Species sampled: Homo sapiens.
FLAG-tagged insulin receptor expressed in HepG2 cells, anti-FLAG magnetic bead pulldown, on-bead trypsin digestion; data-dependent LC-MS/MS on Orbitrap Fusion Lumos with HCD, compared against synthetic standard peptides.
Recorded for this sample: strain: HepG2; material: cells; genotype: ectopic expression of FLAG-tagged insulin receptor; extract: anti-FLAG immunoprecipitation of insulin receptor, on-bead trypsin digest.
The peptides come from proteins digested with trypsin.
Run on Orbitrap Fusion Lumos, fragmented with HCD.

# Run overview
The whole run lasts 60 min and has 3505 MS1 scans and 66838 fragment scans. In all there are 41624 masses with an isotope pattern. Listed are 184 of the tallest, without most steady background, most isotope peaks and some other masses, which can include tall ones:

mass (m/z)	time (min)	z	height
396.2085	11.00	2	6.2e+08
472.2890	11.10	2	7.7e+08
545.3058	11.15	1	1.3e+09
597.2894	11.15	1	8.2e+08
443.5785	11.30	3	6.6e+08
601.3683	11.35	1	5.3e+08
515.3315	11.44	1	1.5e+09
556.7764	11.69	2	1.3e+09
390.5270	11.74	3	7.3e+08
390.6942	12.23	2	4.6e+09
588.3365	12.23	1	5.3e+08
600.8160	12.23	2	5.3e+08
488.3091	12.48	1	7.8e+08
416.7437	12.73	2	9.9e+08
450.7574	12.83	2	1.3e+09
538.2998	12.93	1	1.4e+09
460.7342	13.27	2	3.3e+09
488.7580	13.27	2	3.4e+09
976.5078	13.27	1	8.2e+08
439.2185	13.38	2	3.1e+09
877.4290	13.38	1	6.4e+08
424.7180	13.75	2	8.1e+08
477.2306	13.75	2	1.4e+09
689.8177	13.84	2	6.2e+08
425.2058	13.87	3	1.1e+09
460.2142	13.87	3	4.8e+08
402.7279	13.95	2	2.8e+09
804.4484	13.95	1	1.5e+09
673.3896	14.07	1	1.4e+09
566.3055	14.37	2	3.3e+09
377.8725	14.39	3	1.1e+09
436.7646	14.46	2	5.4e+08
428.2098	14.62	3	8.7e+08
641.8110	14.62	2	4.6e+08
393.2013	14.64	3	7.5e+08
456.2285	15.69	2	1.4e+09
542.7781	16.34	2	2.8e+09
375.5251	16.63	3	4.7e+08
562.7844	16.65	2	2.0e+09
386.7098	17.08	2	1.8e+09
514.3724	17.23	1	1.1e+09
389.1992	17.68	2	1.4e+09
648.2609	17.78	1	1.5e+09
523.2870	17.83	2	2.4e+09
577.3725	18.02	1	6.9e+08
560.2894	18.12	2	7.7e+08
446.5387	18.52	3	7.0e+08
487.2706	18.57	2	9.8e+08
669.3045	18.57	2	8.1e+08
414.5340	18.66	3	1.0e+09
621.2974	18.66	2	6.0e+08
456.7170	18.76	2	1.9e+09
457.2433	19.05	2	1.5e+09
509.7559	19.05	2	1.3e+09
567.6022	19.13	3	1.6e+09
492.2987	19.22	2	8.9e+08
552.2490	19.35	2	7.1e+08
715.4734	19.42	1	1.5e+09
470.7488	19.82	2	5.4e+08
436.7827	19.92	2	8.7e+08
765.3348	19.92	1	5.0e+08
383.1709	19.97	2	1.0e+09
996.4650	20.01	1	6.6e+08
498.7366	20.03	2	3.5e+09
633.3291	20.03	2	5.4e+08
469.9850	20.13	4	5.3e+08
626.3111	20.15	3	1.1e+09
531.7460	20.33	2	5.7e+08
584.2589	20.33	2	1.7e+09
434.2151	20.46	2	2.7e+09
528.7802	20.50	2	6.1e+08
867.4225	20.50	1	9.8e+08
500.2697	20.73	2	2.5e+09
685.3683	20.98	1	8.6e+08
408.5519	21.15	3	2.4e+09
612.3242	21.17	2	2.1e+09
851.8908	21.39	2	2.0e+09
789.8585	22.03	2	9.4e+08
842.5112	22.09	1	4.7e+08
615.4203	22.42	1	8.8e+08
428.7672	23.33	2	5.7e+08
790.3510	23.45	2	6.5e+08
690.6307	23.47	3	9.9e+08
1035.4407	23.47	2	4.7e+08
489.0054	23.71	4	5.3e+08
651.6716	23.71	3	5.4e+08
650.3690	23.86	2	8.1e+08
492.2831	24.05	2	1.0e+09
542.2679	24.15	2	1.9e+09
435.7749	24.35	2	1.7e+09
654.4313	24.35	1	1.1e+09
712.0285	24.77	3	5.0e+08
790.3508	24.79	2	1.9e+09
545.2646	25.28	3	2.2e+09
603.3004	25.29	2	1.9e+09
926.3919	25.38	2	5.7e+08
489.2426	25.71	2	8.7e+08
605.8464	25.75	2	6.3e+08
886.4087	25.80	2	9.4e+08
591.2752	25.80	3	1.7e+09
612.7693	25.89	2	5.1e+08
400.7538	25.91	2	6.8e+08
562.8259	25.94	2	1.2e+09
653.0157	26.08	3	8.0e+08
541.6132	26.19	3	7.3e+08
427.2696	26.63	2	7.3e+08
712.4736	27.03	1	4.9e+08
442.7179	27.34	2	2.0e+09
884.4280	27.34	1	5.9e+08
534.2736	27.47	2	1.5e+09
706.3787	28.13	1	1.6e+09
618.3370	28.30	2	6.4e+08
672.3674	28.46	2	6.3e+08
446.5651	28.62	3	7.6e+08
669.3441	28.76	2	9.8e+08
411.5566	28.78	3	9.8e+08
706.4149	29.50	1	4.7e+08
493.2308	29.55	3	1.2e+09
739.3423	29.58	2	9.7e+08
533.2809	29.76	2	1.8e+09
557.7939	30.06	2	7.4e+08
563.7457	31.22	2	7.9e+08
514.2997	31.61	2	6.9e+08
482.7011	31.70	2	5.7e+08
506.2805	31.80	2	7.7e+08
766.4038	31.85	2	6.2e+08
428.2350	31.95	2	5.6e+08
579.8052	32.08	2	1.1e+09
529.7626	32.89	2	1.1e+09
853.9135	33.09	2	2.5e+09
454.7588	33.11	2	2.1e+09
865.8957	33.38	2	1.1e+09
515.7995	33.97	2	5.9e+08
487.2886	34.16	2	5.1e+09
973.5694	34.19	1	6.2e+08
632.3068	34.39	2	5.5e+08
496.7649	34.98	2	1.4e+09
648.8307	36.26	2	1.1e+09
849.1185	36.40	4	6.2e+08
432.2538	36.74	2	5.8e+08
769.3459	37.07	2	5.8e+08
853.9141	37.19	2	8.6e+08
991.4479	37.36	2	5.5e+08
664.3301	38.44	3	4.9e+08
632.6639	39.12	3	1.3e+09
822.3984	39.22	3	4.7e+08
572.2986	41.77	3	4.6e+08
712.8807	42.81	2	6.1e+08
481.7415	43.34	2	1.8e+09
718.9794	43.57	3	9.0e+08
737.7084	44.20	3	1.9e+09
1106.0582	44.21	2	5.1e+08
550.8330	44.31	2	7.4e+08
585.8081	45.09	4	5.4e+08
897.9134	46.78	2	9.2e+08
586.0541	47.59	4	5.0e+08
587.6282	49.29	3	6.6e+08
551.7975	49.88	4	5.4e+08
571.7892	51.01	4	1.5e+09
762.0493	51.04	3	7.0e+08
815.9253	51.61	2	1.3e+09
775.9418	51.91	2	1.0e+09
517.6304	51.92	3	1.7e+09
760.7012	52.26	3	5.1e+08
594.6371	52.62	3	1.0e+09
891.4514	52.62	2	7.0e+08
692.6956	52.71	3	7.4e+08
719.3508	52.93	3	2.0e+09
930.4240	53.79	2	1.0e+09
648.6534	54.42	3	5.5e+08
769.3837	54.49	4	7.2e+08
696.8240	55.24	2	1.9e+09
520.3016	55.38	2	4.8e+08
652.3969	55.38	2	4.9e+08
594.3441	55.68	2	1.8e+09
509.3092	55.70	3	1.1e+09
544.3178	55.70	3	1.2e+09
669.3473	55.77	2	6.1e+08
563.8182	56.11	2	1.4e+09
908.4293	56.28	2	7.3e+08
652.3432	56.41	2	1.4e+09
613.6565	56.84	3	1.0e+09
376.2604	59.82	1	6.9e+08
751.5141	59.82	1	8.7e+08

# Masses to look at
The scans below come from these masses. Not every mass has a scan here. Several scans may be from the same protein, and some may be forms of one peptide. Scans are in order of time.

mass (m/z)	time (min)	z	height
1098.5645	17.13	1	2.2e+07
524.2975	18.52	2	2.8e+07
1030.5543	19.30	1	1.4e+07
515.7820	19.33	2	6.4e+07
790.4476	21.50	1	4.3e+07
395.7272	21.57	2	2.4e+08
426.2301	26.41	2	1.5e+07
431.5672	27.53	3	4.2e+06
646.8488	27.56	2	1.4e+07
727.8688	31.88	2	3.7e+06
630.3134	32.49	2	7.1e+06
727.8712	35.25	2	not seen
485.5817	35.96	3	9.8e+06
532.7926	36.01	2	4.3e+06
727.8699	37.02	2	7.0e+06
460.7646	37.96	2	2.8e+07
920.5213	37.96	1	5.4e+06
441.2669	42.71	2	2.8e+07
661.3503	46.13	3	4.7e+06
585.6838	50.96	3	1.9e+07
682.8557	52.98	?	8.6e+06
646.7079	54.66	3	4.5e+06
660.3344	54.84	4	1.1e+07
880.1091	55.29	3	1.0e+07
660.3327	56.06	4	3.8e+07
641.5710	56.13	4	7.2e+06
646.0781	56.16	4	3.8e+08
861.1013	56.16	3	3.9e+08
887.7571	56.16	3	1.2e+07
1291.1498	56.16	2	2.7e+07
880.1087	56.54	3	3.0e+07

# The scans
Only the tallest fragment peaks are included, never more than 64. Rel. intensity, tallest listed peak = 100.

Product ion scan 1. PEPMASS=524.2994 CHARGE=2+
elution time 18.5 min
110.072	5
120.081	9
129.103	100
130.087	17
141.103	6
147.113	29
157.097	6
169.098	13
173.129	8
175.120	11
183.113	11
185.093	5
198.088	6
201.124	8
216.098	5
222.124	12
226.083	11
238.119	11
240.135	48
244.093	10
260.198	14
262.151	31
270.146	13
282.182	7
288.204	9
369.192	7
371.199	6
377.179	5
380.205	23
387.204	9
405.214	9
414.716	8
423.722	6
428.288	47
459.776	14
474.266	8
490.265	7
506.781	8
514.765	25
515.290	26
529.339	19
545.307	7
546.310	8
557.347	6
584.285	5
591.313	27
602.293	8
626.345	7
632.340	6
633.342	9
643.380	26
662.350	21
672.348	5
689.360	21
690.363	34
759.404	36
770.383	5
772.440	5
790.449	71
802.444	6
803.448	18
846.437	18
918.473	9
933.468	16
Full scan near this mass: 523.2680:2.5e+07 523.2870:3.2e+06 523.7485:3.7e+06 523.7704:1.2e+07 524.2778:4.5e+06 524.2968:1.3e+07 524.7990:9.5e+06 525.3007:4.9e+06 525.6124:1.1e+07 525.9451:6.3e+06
Peak assignments: {"y1": 147.113, "y2": 260.198, "y4": 428.288, "y5": 529.339, "y6": 643.380, "y7": 790.449, "y8 2+": 459.776, "b3": 405.214, "y1-H2O": 129.103, "y1-NH3": 130.087, "y7-H2O": 772.440, "b2-H2O": 240.135, "b3-H2O": 387.204, "b5-H2O": 602.293, "b7-H2O": 770.383, "precursor-H2O 2+": 515.290, "int TPA": 270.146, "int PAL": 282.182, "F immonium": 120.081}
Peptide: EKFNTPALK, 0.90
Protein: Tyrosine--tRNA ligase, cytoplasmic (YARS1, P54577)

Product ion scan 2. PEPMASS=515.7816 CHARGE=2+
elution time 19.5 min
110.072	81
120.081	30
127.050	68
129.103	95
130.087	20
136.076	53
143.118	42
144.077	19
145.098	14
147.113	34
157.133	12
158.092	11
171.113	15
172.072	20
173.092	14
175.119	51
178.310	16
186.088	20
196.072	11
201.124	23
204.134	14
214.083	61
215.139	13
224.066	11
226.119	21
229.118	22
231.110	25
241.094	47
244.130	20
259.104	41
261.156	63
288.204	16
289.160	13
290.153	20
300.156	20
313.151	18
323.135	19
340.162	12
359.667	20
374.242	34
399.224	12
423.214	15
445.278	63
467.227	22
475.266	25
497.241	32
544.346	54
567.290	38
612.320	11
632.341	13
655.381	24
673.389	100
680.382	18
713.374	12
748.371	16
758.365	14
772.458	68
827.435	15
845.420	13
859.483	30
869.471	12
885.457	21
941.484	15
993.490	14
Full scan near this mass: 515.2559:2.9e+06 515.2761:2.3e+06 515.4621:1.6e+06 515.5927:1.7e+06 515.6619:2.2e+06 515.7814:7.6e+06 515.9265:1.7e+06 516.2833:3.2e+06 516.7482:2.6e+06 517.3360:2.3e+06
Peak assignments: {"y1": 147.113, "y2": 261.156, "y3": 374.242, "y4": 445.278, "y5": 544.346, "y6": 673.389, "y7": 772.458, "y8": 859.483, "b1": 172.072, "b2": 259.104, "y1-H2O": 129.103, "y1-NH3": 130.087, "y2-NH3": 244.130, "y6-H2O": 655.381, "b2-H2O": 241.094, "b3-H2O": 340.162, "a1": 144.077, "a2": 231.110, "int EVA": 300.156, "int VEVA": 399.224}
Peptide: (cam)-NSVEVALNK, 0.90
Protein: Tyrosine--tRNA ligase, cytoplasmic (YARS1, P54577)

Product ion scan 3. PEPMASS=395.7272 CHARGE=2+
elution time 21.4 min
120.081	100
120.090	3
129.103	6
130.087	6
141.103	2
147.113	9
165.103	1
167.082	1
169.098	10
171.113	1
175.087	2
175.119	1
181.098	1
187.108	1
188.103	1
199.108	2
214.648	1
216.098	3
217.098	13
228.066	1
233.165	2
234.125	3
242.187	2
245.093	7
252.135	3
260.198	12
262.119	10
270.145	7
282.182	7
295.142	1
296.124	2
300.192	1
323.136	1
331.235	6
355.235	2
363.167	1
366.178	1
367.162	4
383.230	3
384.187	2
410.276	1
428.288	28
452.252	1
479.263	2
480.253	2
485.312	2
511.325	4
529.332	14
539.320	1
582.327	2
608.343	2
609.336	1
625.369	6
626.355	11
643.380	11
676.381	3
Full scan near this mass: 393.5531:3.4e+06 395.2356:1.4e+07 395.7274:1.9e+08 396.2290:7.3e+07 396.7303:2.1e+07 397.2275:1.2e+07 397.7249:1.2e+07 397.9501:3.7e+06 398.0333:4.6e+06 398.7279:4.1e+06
Compared with scan 1, this peptide measures about 257.14 Da lighter. The peaks in common include scan 1's y1, y2, y4, y5 and y6.
Peak assignments: {"y1": 147.113, "y2": 260.198, "y3": 331.235, "y4": 428.288, "y4 2+": 214.648, "y5": 529.332, "y6": 643.380, "b2": 262.119, "b3": 363.167, "y1-H2O": 129.103, "y1-NH3": 130.087, "y2-H2O": 242.187, "y4-H2O": 410.276, "y5-H2O": 511.325, "y6-H2O": 625.369, "y6-NH3": 626.355, "b2-NH3": 245.093, "a2": 234.125, "int PA-CO": 141.103, "int PA": 169.098, "int TP-CO": 171.113, "int TP-H2O": 181.098, "int NT-CO": 188.103, "int TP": 199.108, "int NT": 216.098, "int TPA-H2O": 252.135, "int TPA": 270.145, "int PAL": 282.182, "int TPAL": 383.230, "int NTPA": 384.187, "F immonium": 120.081}
Peptide: FNTPALK, 0.99
Protein: Tyrosine--tRNA ligase, cytoplasmic (YARS1, P54577)

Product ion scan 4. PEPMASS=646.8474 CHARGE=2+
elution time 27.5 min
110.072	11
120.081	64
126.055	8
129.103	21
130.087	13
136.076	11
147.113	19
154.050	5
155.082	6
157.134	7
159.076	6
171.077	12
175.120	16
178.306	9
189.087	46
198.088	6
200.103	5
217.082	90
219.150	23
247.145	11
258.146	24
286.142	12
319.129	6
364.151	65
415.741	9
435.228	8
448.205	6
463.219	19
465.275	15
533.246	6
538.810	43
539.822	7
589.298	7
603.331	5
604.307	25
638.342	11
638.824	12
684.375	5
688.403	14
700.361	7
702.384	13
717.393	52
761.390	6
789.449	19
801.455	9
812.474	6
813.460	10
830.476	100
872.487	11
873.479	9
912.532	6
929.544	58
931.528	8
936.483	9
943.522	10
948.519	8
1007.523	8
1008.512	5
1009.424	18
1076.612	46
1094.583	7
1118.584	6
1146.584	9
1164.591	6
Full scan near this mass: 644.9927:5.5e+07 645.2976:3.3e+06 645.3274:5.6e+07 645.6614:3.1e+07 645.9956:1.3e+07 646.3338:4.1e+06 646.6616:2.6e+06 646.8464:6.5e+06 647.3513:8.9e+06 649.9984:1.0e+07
Peak assignments: {"y1": 147.113, "y3": 448.205, "y4": 604.307, "y5": 717.393, "y6": 830.476, "y6 2+": 415.741, "y7": 929.544, "y7 2+": 465.275, "y8": 1076.612, "y8 2+": 538.810, "y9 2+": 603.331, "b2": 217.082, "b3": 364.151, "b4": 463.219, "b9": 1146.584, "y1-H2O": 129.103, "y1-NH3": 130.087, "y2-H2O": 258.146, "y5-NH3": 700.361, "a2": 189.087, "a4": 435.228, "a9": 1118.584, "int FV-CO": 219.150, "int FV": 247.145, "F immonium": 120.081}
Peptide: SEFVILRD(cam)EK, 0.70; else none of these, 0.30
Protein: Tyrosine--tRNA ligase, cytoplasmic (YARS1, P54577), if the peptide is right

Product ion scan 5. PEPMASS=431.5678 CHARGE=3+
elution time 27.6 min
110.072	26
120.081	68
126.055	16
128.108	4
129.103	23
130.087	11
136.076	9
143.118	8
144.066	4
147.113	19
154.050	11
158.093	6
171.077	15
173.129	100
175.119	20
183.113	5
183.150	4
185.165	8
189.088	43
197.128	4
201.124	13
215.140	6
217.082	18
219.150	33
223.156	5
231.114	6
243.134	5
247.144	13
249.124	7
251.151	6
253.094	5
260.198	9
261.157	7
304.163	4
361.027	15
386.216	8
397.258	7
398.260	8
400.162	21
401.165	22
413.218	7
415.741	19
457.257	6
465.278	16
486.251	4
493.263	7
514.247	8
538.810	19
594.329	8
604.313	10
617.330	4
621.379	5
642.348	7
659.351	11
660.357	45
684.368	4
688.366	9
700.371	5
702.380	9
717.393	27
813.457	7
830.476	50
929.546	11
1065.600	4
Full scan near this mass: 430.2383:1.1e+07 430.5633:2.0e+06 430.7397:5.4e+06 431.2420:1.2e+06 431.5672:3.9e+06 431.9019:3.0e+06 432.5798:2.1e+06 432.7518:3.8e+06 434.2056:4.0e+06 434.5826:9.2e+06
Peak assignments: {"y1": 147.113, "y4": 604.313, "y5": 717.393, "y6": 830.476, "y6 2+": 415.741, "y7": 929.546, "y7 2+": 465.278, "y8 2+": 538.810, "b2": 217.082, "y1-H2O": 129.103, "y1-NH3": 130.087, "y5-NH3": 700.371, "y6-NH3": 813.457, "y9-H2O 2+": 594.329, "a2": 189.088, "F immonium": 120.081}
Peptide: SEFVILRD(cam)EK, 0.45; else SEFVILRDE(cam)K, 0.25; else none of these, 0.30
Protein: Tyrosine--tRNA ligase, cytoplasmic (YARS1, P54577), if the peptide is right

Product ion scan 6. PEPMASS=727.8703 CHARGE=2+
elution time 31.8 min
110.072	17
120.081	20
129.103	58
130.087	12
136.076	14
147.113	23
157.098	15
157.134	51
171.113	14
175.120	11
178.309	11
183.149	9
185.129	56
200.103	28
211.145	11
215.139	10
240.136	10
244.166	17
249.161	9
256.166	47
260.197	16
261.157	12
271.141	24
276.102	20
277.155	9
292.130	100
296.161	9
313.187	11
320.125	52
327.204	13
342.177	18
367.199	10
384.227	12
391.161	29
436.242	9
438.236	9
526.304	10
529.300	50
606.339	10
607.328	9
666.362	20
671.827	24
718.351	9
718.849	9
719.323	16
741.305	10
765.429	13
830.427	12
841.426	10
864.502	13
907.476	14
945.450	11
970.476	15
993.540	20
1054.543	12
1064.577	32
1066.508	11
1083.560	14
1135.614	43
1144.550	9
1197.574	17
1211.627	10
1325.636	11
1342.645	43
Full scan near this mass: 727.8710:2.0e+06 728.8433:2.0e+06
Peak assignments: {"y1": 147.113, "y2": 260.197, "y5": 529.300, "y6": 666.362, "y7": 765.429, "y8": 864.502, "y9": 993.540, "y10": 1064.577, "y11": 1135.614, "b2": 320.125, "b3": 391.161, "y1-H2O": 129.103, "y1-NH3": 130.087, "a2": 292.130, "H immonium": 110.072, "F immonium": 120.081}
Peptide: D(cam)FAAEVVHPGDLK, 0.60; else (cam)-DFAAEVVHPGDLK, 0.10; else none of these, 0.30
Protein: Tyrosine--tRNA ligase, cytoplasmic (YARS1, P54577), if the peptide is right

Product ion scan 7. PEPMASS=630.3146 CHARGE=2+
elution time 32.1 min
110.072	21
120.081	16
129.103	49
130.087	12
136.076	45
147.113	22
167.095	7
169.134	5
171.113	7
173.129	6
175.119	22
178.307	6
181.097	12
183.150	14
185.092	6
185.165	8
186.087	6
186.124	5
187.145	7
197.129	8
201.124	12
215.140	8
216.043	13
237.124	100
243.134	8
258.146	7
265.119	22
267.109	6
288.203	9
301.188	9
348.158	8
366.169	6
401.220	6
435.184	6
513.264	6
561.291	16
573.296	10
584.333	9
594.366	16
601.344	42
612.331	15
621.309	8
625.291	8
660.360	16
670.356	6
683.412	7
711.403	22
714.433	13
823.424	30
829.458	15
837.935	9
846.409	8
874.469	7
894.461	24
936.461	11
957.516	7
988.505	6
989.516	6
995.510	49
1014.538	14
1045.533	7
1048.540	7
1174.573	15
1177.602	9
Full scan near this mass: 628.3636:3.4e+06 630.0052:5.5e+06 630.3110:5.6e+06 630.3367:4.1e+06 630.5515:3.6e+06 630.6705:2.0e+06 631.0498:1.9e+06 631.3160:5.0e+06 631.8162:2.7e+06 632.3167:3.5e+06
Peak assignments: {"y1": 147.113, "y4": 561.291, "y5": 660.360, "y6": 823.424, "y7": 894.461, "y8": 995.510, "b2": 265.119, "b3": 366.169, "y1-H2O": 129.103, "y1-NH3": 130.087, "y2-H2O": 258.146, "b3-H2O": 348.158, "a2": 237.124, "precursor-H2O 2+": 621.309, "Y immonium": 136.076}
Peptide: TYTAYVD(cam)LEK, 0.70; else none of these, 0.30
Protein: Tyrosine--tRNA ligase, cytoplasmic (YARS1, P54577), if the peptide is right

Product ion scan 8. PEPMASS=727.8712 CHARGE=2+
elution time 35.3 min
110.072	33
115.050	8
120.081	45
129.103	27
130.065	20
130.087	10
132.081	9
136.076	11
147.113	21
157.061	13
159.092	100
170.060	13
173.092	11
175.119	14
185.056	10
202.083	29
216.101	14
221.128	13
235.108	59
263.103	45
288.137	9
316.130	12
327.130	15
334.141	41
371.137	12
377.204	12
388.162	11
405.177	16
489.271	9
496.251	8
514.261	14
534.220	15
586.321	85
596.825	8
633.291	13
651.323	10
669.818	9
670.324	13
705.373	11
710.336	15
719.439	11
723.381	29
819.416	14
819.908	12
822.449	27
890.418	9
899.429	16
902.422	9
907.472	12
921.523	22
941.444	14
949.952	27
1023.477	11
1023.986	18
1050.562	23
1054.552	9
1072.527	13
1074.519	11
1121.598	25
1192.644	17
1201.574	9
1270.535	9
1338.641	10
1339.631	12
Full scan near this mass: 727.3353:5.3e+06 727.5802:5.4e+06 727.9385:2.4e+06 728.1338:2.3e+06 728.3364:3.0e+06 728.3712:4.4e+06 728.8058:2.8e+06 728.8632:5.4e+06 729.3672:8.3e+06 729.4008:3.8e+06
Peak assignments: {"y1": 147.113, "y4": 489.271, "y5": 586.321, "y6": 723.381, "y7": 822.449, "y8": 921.523, "y9": 1050.562, "y10": 1121.598, "y11": 1192.644, "y11 2+": 596.825, "b2": 263.103, "b3": 334.141, "b4": 405.177, "b5": 534.220, "b6": 633.291, "y1-H2O": 129.103, "y1-NH3": 130.087, "y6-H2O": 705.373, "b3-H2O": 316.130, "a2": 235.108, "int PGD(cam)": 327.130, "H immonium": 110.072, "F immonium": 120.081}
Peptide: DFAAEVVHPGD(cam)LK, 0.70; else none of these, 0.30
Protein: Tyrosine--tRNA ligase, cytoplasmic (YARS1, P54577), if the peptide is right

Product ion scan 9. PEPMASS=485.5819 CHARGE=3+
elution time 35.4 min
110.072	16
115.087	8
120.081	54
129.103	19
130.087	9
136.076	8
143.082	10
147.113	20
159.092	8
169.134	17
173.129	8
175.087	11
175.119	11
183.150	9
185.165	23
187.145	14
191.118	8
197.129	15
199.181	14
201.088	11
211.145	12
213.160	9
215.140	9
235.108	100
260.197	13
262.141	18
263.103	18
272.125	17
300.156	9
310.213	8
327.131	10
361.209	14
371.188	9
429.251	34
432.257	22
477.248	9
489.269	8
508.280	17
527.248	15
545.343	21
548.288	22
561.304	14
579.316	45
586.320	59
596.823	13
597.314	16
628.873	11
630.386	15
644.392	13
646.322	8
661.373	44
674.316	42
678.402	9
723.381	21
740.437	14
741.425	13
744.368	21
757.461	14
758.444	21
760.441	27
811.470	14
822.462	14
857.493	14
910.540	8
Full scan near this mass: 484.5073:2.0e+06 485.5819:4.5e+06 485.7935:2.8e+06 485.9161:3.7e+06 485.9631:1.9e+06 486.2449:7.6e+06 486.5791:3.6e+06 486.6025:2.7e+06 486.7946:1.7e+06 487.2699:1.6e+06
Peak assignments: {"y1": 147.113, "y2": 260.197, "y4": 489.269, "y5": 586.320, "y6": 723.381, "y10 2+": 561.304, "y11 2+": 596.823, "b2": 263.103, "y1-H2O": 129.103, "y1-NH3": 130.087, "a2": 235.108, "int AAE": 272.125, "int AEV": 300.156, "int PGD(cam)": 327.131, "H immonium": 110.072, "F immonium": 120.081}
Peptide: DFAAEVVHPGD(cam)LK, 0.75; else none of these, 0.25
Protein: Tyrosine--tRNA ligase, cytoplasmic (YARS1, P54577), if the peptide is right

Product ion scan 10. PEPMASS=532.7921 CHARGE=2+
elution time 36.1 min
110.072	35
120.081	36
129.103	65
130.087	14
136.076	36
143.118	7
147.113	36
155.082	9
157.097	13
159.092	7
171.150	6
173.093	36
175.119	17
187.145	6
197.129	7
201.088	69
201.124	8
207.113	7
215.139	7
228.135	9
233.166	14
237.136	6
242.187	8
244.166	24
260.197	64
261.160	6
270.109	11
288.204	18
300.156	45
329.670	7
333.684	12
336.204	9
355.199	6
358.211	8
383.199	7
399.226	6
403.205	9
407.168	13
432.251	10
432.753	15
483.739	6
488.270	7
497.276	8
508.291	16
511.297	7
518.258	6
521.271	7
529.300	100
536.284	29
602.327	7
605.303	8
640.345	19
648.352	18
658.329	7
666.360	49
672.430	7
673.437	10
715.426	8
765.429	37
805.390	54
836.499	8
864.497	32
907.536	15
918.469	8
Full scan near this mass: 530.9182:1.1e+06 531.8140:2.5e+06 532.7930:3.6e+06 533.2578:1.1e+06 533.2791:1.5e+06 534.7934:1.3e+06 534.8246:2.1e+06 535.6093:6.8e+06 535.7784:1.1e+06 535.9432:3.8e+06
Peak assignments: {"y1": 147.113, "y2": 260.197, "y4": 432.251, "y5": 529.300, "y6": 666.360, "y6 2+": 333.684, "y7": 765.429, "y8": 864.497, "y8 2+": 432.753, "y9 2+": 497.276, "b2": 201.088, "b3": 300.156, "b4": 399.226, "b5": 536.284, "b8": 805.390, "b9": 918.469, "y1-H2O": 129.103, "y1-NH3": 130.087, "y2-H2O": 242.187, "y6-H2O": 648.352, "y9-H2O 2+": 488.270, "a2": 173.093, "a5": 508.291, "int PG": 155.082, "int VH": 237.136, "int PGD": 270.109, "int VVH": 336.204, "int HPGD": 407.168, "H immonium": 110.072}
Peptide: AEVVHPGDLK, 0.99
Protein: Tyrosine--tRNA ligase, cytoplasmic (YARS1, P54577)

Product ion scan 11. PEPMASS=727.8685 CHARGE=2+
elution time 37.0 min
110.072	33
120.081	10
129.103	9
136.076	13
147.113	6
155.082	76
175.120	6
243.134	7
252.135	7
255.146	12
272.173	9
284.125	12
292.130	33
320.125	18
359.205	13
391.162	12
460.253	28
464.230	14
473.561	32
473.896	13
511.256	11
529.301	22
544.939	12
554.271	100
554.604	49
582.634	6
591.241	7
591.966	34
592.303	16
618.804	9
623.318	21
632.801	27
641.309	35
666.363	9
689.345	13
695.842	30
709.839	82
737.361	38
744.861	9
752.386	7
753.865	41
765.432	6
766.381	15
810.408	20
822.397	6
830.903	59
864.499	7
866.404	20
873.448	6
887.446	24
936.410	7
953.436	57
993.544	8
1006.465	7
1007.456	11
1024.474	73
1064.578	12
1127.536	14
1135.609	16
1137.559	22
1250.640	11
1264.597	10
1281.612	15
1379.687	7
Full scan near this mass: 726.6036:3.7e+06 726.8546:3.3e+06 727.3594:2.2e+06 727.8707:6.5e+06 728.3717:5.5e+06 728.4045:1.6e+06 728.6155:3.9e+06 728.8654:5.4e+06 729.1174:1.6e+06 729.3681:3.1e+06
Peak assignments: {"y1": 147.113, "y5": 529.301, "y6": 666.363, "y7": 765.432, "y8": 864.499, "y9": 993.544, "y10": 1064.578, "y11": 1135.609, "b2": 320.125, "b3": 391.162, "b5": 591.241, "y1-H2O": 129.103, "a2": 292.130, "H immonium": 110.072, "F immonium": 120.081}
Peptide: D(cam)FAAEVVHPGDLK, 0.35; else none of these, 0.65
Protein: Tyrosine--tRNA ligase, cytoplasmic (YARS1, P54577), if the peptide is right

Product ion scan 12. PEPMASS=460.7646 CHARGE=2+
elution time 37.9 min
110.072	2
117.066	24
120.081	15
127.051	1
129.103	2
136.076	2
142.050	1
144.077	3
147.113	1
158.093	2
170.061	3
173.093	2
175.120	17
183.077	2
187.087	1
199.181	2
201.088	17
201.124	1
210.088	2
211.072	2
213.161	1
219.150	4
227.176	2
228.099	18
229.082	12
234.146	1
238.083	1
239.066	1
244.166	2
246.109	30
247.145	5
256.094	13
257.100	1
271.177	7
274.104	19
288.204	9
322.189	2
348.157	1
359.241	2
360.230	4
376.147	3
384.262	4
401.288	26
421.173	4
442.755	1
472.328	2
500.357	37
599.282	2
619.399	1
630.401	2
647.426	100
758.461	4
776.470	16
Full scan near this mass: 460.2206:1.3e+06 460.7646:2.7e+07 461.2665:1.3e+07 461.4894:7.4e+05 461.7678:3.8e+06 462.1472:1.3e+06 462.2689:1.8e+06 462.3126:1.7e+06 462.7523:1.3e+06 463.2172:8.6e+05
Peak assignments: {"y1": 175.120, "y2": 288.204, "y3": 401.288, "y4": 500.357, "y5": 647.426, "y6": 776.470, "b2": 274.104, "b3": 421.173, "y1-NH3": 158.093, "y2-NH3": 271.177, "y3-NH3": 384.262, "y5-NH3": 630.401, "y6-H2O": 758.461, "b2-H2O": 256.094, "a1": 117.066, "a2": 246.109, "int IL-CO": 199.181, "int VI": 213.161, "int FV-CO": 219.150, "int IL": 227.176, "int FV": 247.145, "int FVI": 360.230, "F immonium": 120.081}
Peptide: (cam)-SEFVILR, 0.90
Protein: Tyrosine--tRNA ligase, cytoplasmic (YARS1, P54577)

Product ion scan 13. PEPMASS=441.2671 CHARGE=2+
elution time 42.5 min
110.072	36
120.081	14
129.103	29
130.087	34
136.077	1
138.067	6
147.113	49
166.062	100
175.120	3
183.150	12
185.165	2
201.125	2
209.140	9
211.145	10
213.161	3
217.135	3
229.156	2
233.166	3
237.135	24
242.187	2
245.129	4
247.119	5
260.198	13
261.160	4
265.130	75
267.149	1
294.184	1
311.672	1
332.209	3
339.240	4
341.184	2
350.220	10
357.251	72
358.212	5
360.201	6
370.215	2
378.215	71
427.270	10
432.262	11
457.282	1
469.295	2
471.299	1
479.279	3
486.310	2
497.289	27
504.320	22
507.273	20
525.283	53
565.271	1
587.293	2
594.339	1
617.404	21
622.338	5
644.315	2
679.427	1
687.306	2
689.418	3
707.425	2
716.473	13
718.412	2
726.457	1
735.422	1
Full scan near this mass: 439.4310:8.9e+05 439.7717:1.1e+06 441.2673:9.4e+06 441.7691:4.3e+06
Peak assignments: {"y1": 147.113, "y2": 260.198, "y3": 357.251, "y4": 504.320, "y5": 617.404, "y6": 716.473, "b1": 166.062, "b2": 265.130, "b3": 378.215, "b4": 525.283, "b5": 622.338, "b5 2+": 311.672, "b6": 735.422, "y1-H2O": 129.103, "y1-NH3": 130.087, "y2-H2O": 242.187, "y3-H2O": 339.240, "y4-H2O": 486.310, "b2-H2O": 247.119, "b3-H2O": 360.201, "b4-H2O": 507.273, "a1": 138.067, "a2": 237.135, "a3": 350.220, "a4": 497.289, "a5": 594.339, "a6": 707.425, "precursor-H2O 2+": 432.262, "int PL-CO": 183.150, "int VL-CO": 185.165, "int PL": 211.145, "int VL": 213.161, "int FP-CO": 217.135, "int LF-CO": 233.166, "int FP": 245.129, "int LF": 261.160, "int LFP": 358.212, "int VLFP": 457.282, "int LFPL": 471.299, "H immonium": 110.072, "F immonium": 120.081}
Peptide: (fo)-HVLFPLK, 0.90
Protein: Tyrosine--tRNA ligase, cytoplasmic (YARS1, P54577)

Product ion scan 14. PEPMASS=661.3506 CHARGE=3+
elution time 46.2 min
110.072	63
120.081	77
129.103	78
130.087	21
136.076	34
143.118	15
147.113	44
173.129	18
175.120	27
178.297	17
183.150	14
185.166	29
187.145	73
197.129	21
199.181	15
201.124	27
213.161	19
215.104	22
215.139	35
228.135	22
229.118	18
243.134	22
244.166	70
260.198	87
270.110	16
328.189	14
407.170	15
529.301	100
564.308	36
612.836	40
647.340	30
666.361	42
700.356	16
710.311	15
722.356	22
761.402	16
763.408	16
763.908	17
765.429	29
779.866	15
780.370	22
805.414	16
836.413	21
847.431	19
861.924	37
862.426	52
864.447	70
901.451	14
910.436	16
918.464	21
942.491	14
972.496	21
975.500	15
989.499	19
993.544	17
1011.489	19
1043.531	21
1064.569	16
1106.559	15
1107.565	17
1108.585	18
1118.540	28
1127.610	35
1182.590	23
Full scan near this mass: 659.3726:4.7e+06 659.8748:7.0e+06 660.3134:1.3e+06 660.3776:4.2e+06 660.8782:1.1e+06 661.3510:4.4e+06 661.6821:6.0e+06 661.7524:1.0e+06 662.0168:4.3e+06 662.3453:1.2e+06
Against scan 10, this peptide measures about 917.46 Da heavier. Shared peaks include scan 10's y1, y2, y5, y6 and y7. Shifted by that mass: that scan's b2 to 1118.540 (b10 here).
Peak assignments: {"y1": 147.113, "y2": 260.198, "y5": 529.301, "y6": 666.361, "y7": 765.429, "y9": 993.544, "y10": 1064.569, "y14 2+": 763.408, "b2": 215.104, "b3": 328.189, "b6": 700.356, "b7": 847.431, "b8": 918.464, "b9": 989.499, "b10": 1118.540, "b16 2+": 861.924, "y1-H2O": 129.103, "y1-NH3": 130.087, "int PGD": 270.110, "int HPGD": 407.170, "H immonium": 110.072, "F immonium": 120.081, "y14 2+ iso1": 763.908, "b16 2+ iso1": 862.426}
Peptide: VDLEKDFAAEVVHPGDLK, 0.99
Protein: Tyrosine--tRNA ligase, cytoplasmic (YARS1, P54577)

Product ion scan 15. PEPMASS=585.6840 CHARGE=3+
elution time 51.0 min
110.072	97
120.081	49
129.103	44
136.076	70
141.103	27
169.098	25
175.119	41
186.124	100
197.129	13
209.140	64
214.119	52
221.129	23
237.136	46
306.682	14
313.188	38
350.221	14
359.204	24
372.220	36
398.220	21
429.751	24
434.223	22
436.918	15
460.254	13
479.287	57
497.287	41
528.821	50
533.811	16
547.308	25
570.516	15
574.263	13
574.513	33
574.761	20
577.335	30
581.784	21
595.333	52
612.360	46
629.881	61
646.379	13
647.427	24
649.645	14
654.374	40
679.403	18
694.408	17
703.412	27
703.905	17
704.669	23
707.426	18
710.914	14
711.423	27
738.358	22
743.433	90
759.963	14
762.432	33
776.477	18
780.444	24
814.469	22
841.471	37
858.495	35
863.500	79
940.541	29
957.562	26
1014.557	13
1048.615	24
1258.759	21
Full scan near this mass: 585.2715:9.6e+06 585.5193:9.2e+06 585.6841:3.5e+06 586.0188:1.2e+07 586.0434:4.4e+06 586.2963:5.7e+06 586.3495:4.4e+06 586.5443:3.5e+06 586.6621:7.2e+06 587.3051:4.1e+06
Relative to scan 12, this peptide measures about 834.52 Da heavier. The peaks in common include that scan's y1, y5 and y6.
Peak assignments: {"y1": 175.119, "y5": 647.427, "y6": 776.477, "y7": 863.500, "y8": 1048.615, "y10": 1258.759, "y10 2+": 629.881, "y11 2+": 703.412, "y12 2+": 759.963, "b2": 237.136, "b3": 350.221, "b4": 497.287, "b6": 707.426, "y11-H2O 2+": 694.408, "a2": 209.140, "H immonium": 110.072, "F immonium": 120.081}
Peptide: HVLFPLK(cam)SEFVILR, 0.90
Protein: Tyrosine--tRNA ligase, cytoplasmic (YARS1, P54577)

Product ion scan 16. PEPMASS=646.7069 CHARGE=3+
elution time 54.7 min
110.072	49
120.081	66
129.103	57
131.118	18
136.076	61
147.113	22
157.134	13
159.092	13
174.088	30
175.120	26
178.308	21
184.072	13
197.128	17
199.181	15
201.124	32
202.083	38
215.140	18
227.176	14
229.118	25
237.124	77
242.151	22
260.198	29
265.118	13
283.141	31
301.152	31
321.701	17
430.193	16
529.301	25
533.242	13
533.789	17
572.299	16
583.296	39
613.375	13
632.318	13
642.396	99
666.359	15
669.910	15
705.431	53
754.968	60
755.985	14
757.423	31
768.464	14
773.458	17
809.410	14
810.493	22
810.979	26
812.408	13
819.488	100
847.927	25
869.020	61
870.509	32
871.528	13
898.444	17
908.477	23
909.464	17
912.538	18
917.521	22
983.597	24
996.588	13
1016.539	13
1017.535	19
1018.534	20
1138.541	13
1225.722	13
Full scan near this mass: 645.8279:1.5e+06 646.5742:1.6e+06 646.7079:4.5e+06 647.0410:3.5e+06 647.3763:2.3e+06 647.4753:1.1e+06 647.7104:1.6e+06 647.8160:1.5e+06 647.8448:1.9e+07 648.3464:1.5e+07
Peak assignments: {"y1": 147.113, "y5": 642.396, "y5 2+": 321.701, "y6": 757.423, "y7": 870.509, "y8": 983.597, "y10": 1225.722, "y10 2+": 613.375, "y11 2+": 669.910, "y12 2+": 705.431, "y13 2+": 754.968, "y14 2+": 819.488, "y15 2+": 869.020, "y16 2+": 912.538, "b2": 202.083, "b3": 301.152, "b4": 430.193, "y1-H2O": 129.103, "y14-NH3 2+": 810.979, "b2-H2O": 184.072, "b3-H2O": 283.141, "b8-H2O": 809.410, "a2": 174.088, "int LL-CO": 199.181, "int VE-CO": 201.124, "int LL": 227.176, "int VE": 229.118}
Peptide: NSVEVALNKLLDPIREK, 0.99
Protein: Tyrosine--tRNA ligase, cytoplasmic (YARS1, P54577)

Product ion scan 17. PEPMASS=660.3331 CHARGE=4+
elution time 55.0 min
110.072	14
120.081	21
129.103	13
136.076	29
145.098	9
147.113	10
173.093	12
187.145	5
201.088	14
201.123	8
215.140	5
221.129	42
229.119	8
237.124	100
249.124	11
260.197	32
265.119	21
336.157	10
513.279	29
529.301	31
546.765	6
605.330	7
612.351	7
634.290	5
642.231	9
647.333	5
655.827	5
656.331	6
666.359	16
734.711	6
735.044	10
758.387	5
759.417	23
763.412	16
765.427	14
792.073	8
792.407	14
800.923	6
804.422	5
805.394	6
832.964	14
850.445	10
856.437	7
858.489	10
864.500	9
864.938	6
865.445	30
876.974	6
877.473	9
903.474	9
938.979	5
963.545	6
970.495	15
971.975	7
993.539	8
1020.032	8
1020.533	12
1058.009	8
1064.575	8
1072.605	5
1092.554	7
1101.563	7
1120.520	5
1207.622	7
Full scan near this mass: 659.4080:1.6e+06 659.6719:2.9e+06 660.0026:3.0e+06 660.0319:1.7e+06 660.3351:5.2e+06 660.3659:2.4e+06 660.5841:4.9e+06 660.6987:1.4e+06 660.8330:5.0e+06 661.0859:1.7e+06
Peak assignments: {"y1": 147.113, "y2": 260.197, "y5": 529.301, "y6": 666.359, "y7": 765.427, "y8": 864.500, "y9": 993.539, "y10": 1064.575, "y14 2+": 763.412, "y15 2+": 856.437, "y17 2+": 970.495, "y17 3+": 647.333, "y18 2+": 1020.032, "y19 2+": 1101.563, "y19 3+": 734.711, "y20 3+": 758.387, "y21 3+": 792.073, "b2": 265.119, "y1-H2O": 129.103, "y19-H2O 2+": 1092.554, "a2": 237.124, "precursor-H2O 4+": 655.827, "int TA-CO": 145.098, "int TA": 173.093, "int AE": 201.088, "int DL-CO": 201.123, "int DL": 229.119, "int YTA": 336.157, "H immonium": 110.072, "F immonium": 120.081, "Y immonium": 136.076, "y19 3+ iso1": 735.044, "y21 3+ iso1": 792.407, "y18 2+ iso1": 1020.533}
Peptide: TYTAYVDLE(cam)KDFAAEVVHPGDLK, 0.45; else TYTAYVDLEKD(cam)FAAEVVHPGDLK, 0.15; else TYTAYVD(cam)LEKDFAAEVVHPGDLK, 0.10; else TYTAYVDLEK(cam)DFAAEVVHPGDLK, 0.05; else none of these, 0.25
Protein: Tyrosine--tRNA ligase, cytoplasmic (YARS1, P54577), if the peptide is right

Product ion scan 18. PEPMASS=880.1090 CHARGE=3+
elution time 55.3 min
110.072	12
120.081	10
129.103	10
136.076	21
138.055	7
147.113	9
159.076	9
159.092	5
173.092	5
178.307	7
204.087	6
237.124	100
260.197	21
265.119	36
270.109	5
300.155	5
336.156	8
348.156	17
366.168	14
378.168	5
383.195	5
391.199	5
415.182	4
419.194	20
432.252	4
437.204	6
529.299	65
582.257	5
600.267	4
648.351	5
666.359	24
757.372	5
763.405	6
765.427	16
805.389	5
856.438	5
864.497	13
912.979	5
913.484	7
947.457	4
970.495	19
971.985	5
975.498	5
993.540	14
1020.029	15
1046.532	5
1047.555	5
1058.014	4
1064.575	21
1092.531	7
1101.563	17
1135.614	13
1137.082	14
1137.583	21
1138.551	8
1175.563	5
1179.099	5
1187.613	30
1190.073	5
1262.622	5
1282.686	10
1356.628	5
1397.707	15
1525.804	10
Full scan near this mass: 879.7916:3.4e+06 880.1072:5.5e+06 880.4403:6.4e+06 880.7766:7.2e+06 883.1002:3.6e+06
Compared with scan 14, this peptide measures about 656.28 Da heavier. Shared peaks include that scan's y1, y2, y5, y6, y7, y9, y10 and y14 2+. Shifted by that mass, divided by the ion's charge: scan 14's b6 to 1356.628 (b11 here), b16 2+ to 1190.073 (b21 2+ here).
Peak assignments: {"y1": 147.113, "y2": 260.197, "y5": 529.299, "y6": 666.359, "y7": 765.427, "y8": 864.497, "y9": 993.540, "y10": 1064.575, "y11": 1135.614, "y12": 1282.686, "y13": 1397.707, "y14": 1525.804, "y14 2+": 763.405, "y15 2+": 856.438, "y16 2+": 912.979, "y17 2+": 970.495, "y18 2+": 1020.029, "y19 2+": 1101.563, "y20 2+": 1137.082, "y21 2+": 1187.613, "b2": 265.119, "b3": 366.168, "b4": 437.204, "b5": 600.267, "b11": 1356.628, "b21 2+": 1190.073, "y1-H2O": 129.103, "y6-H2O": 648.351, "y10-NH3": 1047.555, "y21-NH3 2+": 1179.099, "b3-H2O": 348.156, "b4-H2O": 419.194, "b5-H2O": 582.257, "a2": 237.124, "int TA": 173.092, "int PGD": 270.109, "int LE(cam)": 300.155, "int YTA": 336.156, "int YVD": 378.168, "int PGDL": 383.195, "int KDF": 391.199, "int DLE(cam)": 415.182, "H immonium": 110.072, "F immonium": 120.081, "Y immonium": 136.076, "y16 2+ iso1": 913.484, "y20 2+ iso1": 1137.583}
Peptide: TYTAYVDLE(cam)KDFAAEVVHPGDLK, 0.85; else none of these, 0.15
Protein: Tyrosine--tRNA ligase, cytoplasmic (YARS1, P54577)

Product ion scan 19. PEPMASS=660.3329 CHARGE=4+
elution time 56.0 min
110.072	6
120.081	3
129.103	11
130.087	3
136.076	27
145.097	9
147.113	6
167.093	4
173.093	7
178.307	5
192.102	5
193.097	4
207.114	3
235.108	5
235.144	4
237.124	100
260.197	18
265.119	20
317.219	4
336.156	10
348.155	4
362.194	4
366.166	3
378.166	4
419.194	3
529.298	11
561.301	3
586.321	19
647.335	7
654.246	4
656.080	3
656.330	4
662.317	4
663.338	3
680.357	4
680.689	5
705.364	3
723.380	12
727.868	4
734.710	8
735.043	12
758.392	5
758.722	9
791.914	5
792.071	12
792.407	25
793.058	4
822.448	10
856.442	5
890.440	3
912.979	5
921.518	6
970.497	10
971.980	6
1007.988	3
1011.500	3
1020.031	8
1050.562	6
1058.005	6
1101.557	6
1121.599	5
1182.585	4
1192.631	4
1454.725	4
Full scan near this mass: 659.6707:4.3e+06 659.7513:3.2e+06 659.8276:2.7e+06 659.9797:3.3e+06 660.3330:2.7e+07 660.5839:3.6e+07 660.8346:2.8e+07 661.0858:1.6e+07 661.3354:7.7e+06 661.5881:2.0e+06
Same neutral mass as scan 18, at another charge. A modification may sit on another residue here, which would move the fragments between the two sites. Recurring here: scan 18's b3, y1, y2, y15 2+, y16 2+, y17 2+, y18 2+ and y19 2+.
Peak assignments: {"y1": 147.113, "y2": 260.197, "y5": 586.321, "y6": 723.380, "y6 2+": 362.194, "y7": 822.448, "y8": 921.518, "y9": 1050.562, "y10": 1121.599, "y10 2+": 561.301, "y11": 1192.631, "y13": 1454.725, "y13 2+": 727.868, "y14 2+": 791.914, "y15 2+": 856.442, "y16 2+": 912.979, "y17 2+": 970.497, "y17 3+": 647.335, "y18 2+": 1020.031, "y18 3+": 680.357, "y19 2+": 1101.557, "y19 3+": 734.710, "y20 3+": 758.392, "y21 3+": 792.071, "b2": 265.119, "b3": 366.166, "y1-H2O": 129.103, "y1-NH3": 130.087, "y6-H2O": 705.364, "b3-H2O": 348.155, "b4-H2O": 419.194, "a2": 237.124, "precursor-NH3 4+": 656.080, "int TA-CO": 145.097, "int TA": 173.093, "int AY-CO": 207.114, "int AY": 235.108, "int YTA": 336.156, "int YVD": 378.166, "H immonium": 110.072, "F immonium": 120.081, "Y immonium": 136.076, "precursor-NH3 4+ iso1": 656.330, "y18 3+ iso1": 680.689, "y19 3+ iso1": 735.043, "y20 3+ iso1": 758.722, "y21 3+ iso1": 792.407}
Peptide: TYTAYVDLEKDFAAEVVHPGD(cam)LK, 0.55; else TYTAYVDLEKDFAAEVVH(cam)PGDLK, 0.15; else none of these, 0.30
Protein: Tyrosine--tRNA ligase, cytoplasmic (YARS1, P54577), if the peptide is right

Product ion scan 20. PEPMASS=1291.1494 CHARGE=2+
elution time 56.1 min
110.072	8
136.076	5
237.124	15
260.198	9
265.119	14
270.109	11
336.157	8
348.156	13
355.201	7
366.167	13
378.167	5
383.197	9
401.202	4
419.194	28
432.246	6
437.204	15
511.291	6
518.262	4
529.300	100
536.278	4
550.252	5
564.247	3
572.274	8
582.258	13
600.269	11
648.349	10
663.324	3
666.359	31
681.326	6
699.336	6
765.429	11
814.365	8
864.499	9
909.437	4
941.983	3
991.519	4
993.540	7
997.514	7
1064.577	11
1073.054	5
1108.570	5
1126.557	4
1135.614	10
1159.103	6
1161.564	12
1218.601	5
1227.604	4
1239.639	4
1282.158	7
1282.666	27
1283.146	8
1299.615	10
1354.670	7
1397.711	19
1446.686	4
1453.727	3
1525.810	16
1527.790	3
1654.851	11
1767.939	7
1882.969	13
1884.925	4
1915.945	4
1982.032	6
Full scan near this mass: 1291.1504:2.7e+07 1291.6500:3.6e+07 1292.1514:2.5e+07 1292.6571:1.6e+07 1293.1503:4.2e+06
Compared with scan 18, the neutral mass is about 57.02 Da lighter. The peaks in common include scan 18's y6, y7, y8, y9, y10, y11, y13 and y14. Moved by the same mass, divided by the ion's charge: that scan's b11 to 1299.615, b21 2+ to 1161.564, y17 2+ to 941.983, y18 2+ to 991.519, y19 2+ to 1073.054.
Peak assignments: {"y2": 260.198, "y4": 432.246, "y5": 529.300, "y6": 666.359, "y7": 765.429, "y8": 864.499, "y9": 993.540, "y10": 1064.577, "y11": 1135.614, "y13": 1397.711, "y14": 1525.810, "y15": 1654.851, "y16": 1767.939, "y17": 1882.969, "y17 2+": 941.983, "y18": 1982.032, "y18 2+": 991.519, "y19 2+": 1073.054, "y20 2+": 1108.570, "y21 2+": 1159.103, "b2": 265.119, "b3": 366.167, "b4": 437.204, "b5": 600.269, "b6": 699.336, "b7": 814.365, "b11": 1299.615, "b12": 1446.686, "b17": 1915.945, "b21 2+": 1161.564, "y5-H2O": 511.291, "y6-H2O": 648.349, "b3-H2O": 348.156, "b4-H2O": 419.194, "b5-H2O": 582.258, "b6-H2O": 681.326, "b8-H2O": 909.437, "a2": 237.124, "a5": 572.274, "int PGD": 270.109, "int YTA": 336.157, "int YVD": 378.167, "int PGDL": 383.197, "H immonium": 110.072, "Y immonium": 136.076}
Peptide: TYTAYVDLEKDFAAEVVHPGDLK, 0.99
Protein: Tyrosine--tRNA ligase, cytoplasmic (YARS1, P54577)

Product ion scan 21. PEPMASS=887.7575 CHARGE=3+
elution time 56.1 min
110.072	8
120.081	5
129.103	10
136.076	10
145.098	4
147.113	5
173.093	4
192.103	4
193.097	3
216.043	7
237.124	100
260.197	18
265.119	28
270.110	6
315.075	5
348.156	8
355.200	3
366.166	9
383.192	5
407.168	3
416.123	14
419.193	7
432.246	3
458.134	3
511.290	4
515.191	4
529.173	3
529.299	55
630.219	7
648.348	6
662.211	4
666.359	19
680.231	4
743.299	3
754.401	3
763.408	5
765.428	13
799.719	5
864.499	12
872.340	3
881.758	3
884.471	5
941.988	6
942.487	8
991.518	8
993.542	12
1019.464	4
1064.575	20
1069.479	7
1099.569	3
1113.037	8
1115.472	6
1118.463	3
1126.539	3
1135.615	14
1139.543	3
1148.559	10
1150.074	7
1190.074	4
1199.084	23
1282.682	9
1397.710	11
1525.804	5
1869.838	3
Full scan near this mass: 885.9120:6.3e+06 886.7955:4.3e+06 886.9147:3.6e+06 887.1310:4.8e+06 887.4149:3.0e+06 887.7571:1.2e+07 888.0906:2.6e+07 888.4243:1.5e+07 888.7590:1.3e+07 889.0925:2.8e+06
Against scan 18, the neutral mass is about 22.95 Da heavier. Shared peaks include scan 18's y8, y9, y10, y11, y12, y13, y14 and y14 2+. Shifted by that mass, divided by the ion's charge: scan 18's y19 2+ to 1113.037, y20 2+ to 1148.559, y21 2+ to 1199.084.
Peak assignments: {"y1": 147.113, "y2": 260.197, "y4": 432.246, "y5": 529.299, "y6": 666.359, "y7": 765.428, "y8": 864.499, "y9": 993.542, "y10": 1064.575, "y11": 1135.615, "y12": 1282.682, "y13": 1397.710, "y14": 1525.804, "y14 2+": 763.408, "y16 2+": 884.471, "y17 2+": 941.988, "y18 2+": 991.518, "y19 2+": 1113.037, "y20 2+": 1148.559, "y21 2+": 1199.084, "y21 3+": 799.719, "b2": 265.119, "b3": 366.166, "b5": 680.231, "y1-H2O": 129.103, "y5-H2O": 511.290, "y6-H2O": 648.348, "y14-H2O 2+": 754.401, "y20-H2O 2+": 1139.543, "y21-H2O 2+": 1190.074, "b3-H2O": 348.156, "b4-H2O": 419.193, "a2": 237.124, "precursor-H2O 3+": 881.758, "int TA-CO": 145.098, "int TA": 173.093, "int PGD": 270.110, "int AY(ph)": 315.075, "int PGDL": 383.192, "int HPGD": 407.168, "int TAY(ph)": 416.123, "int Y(ph)VD": 458.134, "int TAY(ph)V": 515.191, "int AY(ph)VD": 529.173, "H immonium": 110.072, "F immonium": 120.081, "Y immonium": 136.076, "Y(ph) immonium": 216.043, "y17 2+ iso1": 942.487}
Peptide: TYTAY(ph)VDLEKDFAAEVVHPGDLK, 0.99
Protein: Tyrosine--tRNA ligase, cytoplasmic (YARS1, P54577)

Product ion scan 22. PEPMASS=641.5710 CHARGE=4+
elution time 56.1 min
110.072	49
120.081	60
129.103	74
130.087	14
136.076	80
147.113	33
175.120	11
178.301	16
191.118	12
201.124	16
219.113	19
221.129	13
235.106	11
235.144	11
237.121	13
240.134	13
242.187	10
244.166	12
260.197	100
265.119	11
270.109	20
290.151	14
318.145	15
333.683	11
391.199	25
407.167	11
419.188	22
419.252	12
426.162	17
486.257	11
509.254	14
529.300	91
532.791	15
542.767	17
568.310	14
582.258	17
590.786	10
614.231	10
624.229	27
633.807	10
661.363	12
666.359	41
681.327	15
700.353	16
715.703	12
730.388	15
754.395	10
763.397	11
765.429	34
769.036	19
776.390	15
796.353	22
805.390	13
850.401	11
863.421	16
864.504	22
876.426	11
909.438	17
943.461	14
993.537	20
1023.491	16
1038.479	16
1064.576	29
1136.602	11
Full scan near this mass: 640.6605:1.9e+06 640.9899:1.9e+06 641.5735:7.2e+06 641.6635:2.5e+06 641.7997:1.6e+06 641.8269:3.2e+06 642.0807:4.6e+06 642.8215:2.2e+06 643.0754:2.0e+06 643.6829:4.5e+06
Compared with scan 20, this peptide measures about 18.03 Da lighter. The peaks in common include scan 20's b2, y2, y5, y6, y7, y8, y9 and y10. Shifted by that mass: that scan's b7 to 796.353.
Peak assignments: {"y1": 147.113, "y2": 260.197, "y5": 529.300, "y6": 666.359, "y6 2+": 333.683, "y7": 765.429, "y8": 864.504, "y9": 993.537, "y10": 1064.576, "y10 2+": 532.791, "y11 2+": 568.310, "y19 3+": 715.703, "b2": 265.119, "b5": 582.258, "b6": 681.327, "b7": 796.353, "b8": 909.438, "b9": 1038.479, "b15 2+": 850.401, "y1-H2O": 129.103, "y1-NH3": 130.087, "y2-H2O": 242.187, "y14-H2O 2+": 754.395, "a2": 237.121, "int FA-CO": 191.118, "int FA": 219.113, "int AY": 235.106, "int PGD": 270.109, "int FAA": 290.151, "int YT(-h2o)A": 318.145, "int KDF": 391.199, "int HPGD": 407.167, "int DLEK": 486.257, "H immonium": 110.072, "F immonium": 120.081, "Y immonium": 136.076}
Peptide: TYT(-h2o)AYVDLEKDFAAEVVHPGDLK, 0.60; else TYTAYVD(-h2o)LEKDFAAEVVHPGDLK, 0.15; else none of these, 0.25
Protein: Tyrosine--tRNA ligase, cytoplasmic (YARS1, P54577), if the peptide is right

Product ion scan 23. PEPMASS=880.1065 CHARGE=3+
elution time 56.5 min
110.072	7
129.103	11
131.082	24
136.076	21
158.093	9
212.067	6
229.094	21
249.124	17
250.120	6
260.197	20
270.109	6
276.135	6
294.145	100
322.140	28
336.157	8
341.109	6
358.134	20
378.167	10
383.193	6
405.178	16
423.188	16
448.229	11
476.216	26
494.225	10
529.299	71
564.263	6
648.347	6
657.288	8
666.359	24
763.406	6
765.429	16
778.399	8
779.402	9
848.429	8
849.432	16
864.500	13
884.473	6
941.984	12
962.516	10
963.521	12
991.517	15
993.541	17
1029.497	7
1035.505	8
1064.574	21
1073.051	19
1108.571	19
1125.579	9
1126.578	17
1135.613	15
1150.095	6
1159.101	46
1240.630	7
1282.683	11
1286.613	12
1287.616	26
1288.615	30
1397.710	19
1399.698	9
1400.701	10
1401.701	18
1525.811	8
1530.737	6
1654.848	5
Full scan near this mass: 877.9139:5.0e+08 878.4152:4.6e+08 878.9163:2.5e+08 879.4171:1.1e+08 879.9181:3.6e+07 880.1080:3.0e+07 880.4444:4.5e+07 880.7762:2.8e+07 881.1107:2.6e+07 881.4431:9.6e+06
The same precursor as scan 18. A modification may sit on another residue here, which would move the fragments between the two sites. Shared peaks include scan 18's y8, y9, y10, y11, y12, y13, y14 and y14 2+.
Peak assignments: {"y2": 260.197, "y5": 529.299, "y6": 666.359, "y7": 765.429, "y8": 864.500, "y9": 993.541, "y10": 1064.574, "y11": 1135.613, "y12": 1282.683, "y13": 1397.710, "y14": 1525.811, "y14 2+": 763.406, "y15": 1654.848, "y16 2+": 884.473, "y17 2+": 941.984, "y18 2+": 991.517, "y19 2+": 1073.051, "y20 2+": 1108.571, "y21 2+": 1159.101, "y22 2+": 1240.630, "b2": 322.140, "b3": 423.188, "b4": 494.225, "b5": 657.288, "y1-H2O": 129.103, "y6-H2O": 648.347, "y21-H2O 2+": 1150.095, "b3-H2O": 405.178, "b4-H2O": 476.216, "a1": 131.082, "a2": 294.145, "int PGD": 270.109, "int YTA": 336.157, "int YVD": 378.167, "int PGDL": 383.193, "H immonium": 110.072, "Y immonium": 136.076}
Peptide: (cam)-TYTAYVDLEKDFAAEVVHPGDLK, 0.75; else none of these, 0.25
Protein: Tyrosine--tRNA ligase, cytoplasmic (YARS1, P54577), if the peptide is right

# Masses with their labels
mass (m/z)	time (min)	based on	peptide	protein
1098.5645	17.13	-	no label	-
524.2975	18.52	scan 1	EKFNTPALK	YARS1
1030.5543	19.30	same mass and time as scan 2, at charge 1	(cam)-NSVEVALNK	YARS1
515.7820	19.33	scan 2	(cam)-NSVEVALNK	YARS1
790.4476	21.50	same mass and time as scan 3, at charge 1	FNTPALK	YARS1
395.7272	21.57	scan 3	FNTPALK	YARS1
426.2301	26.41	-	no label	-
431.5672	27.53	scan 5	SEFVILRD(cam)EK (only a guess)	YARS1, if the peptide is right
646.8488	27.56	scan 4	SEFVILRD(cam)EK (uncertain)	YARS1, if the peptide is right
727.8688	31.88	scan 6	D(cam)FAAEVVHPGDLK (uncertain)	YARS1, if the peptide is right
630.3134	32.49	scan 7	TYTAYVD(cam)LEK (uncertain)	YARS1, if the peptide is right
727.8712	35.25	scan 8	DFAAEVVHPGD(cam)LK (uncertain)	YARS1, if the peptide is right
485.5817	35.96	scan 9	DFAAEVVHPGD(cam)LK (uncertain)	YARS1, if the peptide is right
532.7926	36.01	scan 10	AEVVHPGDLK	YARS1
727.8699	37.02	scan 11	D(cam)FAAEVVHPGDLK (only a guess)	YARS1, if the peptide is right
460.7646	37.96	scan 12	(cam)-SEFVILR	YARS1
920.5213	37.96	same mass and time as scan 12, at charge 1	(cam)-SEFVILR	YARS1
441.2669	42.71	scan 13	(fo)-HVLFPLK	YARS1
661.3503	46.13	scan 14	VDLEKDFAAEVVHPGDLK	YARS1
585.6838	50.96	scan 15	HVLFPLK(cam)SEFVILR	YARS1
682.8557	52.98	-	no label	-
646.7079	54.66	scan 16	NSVEVALNKLLDPIREK	YARS1
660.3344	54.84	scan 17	TYTAYVDLE(cam)KDFAAEVVHPGDLK (only a guess)	YARS1, if the peptide is right
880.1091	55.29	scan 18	TYTAYVDLE(cam)KDFAAEVVHPGDLK	YARS1
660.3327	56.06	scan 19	TYTAYVDLEKDFAAEVVHPGD(cam)LK (uncertain)	YARS1, if the peptide is right
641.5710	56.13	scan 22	TYT(-h2o)AYVDLEKDFAAEVVHPGDLK (uncertain)	YARS1, if the peptide is right
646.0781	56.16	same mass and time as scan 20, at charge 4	TYTAYVDLEKDFAAEVVHPGDLK	YARS1
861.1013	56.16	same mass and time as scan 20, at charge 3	TYTAYVDLEKDFAAEVVHPGDLK	YARS1
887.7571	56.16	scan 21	TYTAY(ph)VDLEKDFAAEVVHPGDLK	YARS1
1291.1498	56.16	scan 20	TYTAYVDLEKDFAAEVVHPGDLK	YARS1
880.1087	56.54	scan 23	(cam)-TYTAYVDLEKDFAAEVVHPGDLK (uncertain)	YARS1, if the peptide is right

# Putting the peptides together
- Scans 1, 2, 3, 10, 12, 13, 14, 15, 16, 18, 20 and 21: 10 peptides of Tyrosine--tRNA ligase, cytoplasmic (YARS1, P54577). These scans cover residues 266-279 and 288-334 of its 528 residues. Scans 4, 5, 6, 7, 8, 9, 11, 17, 19, 22 and 23 may belong here too.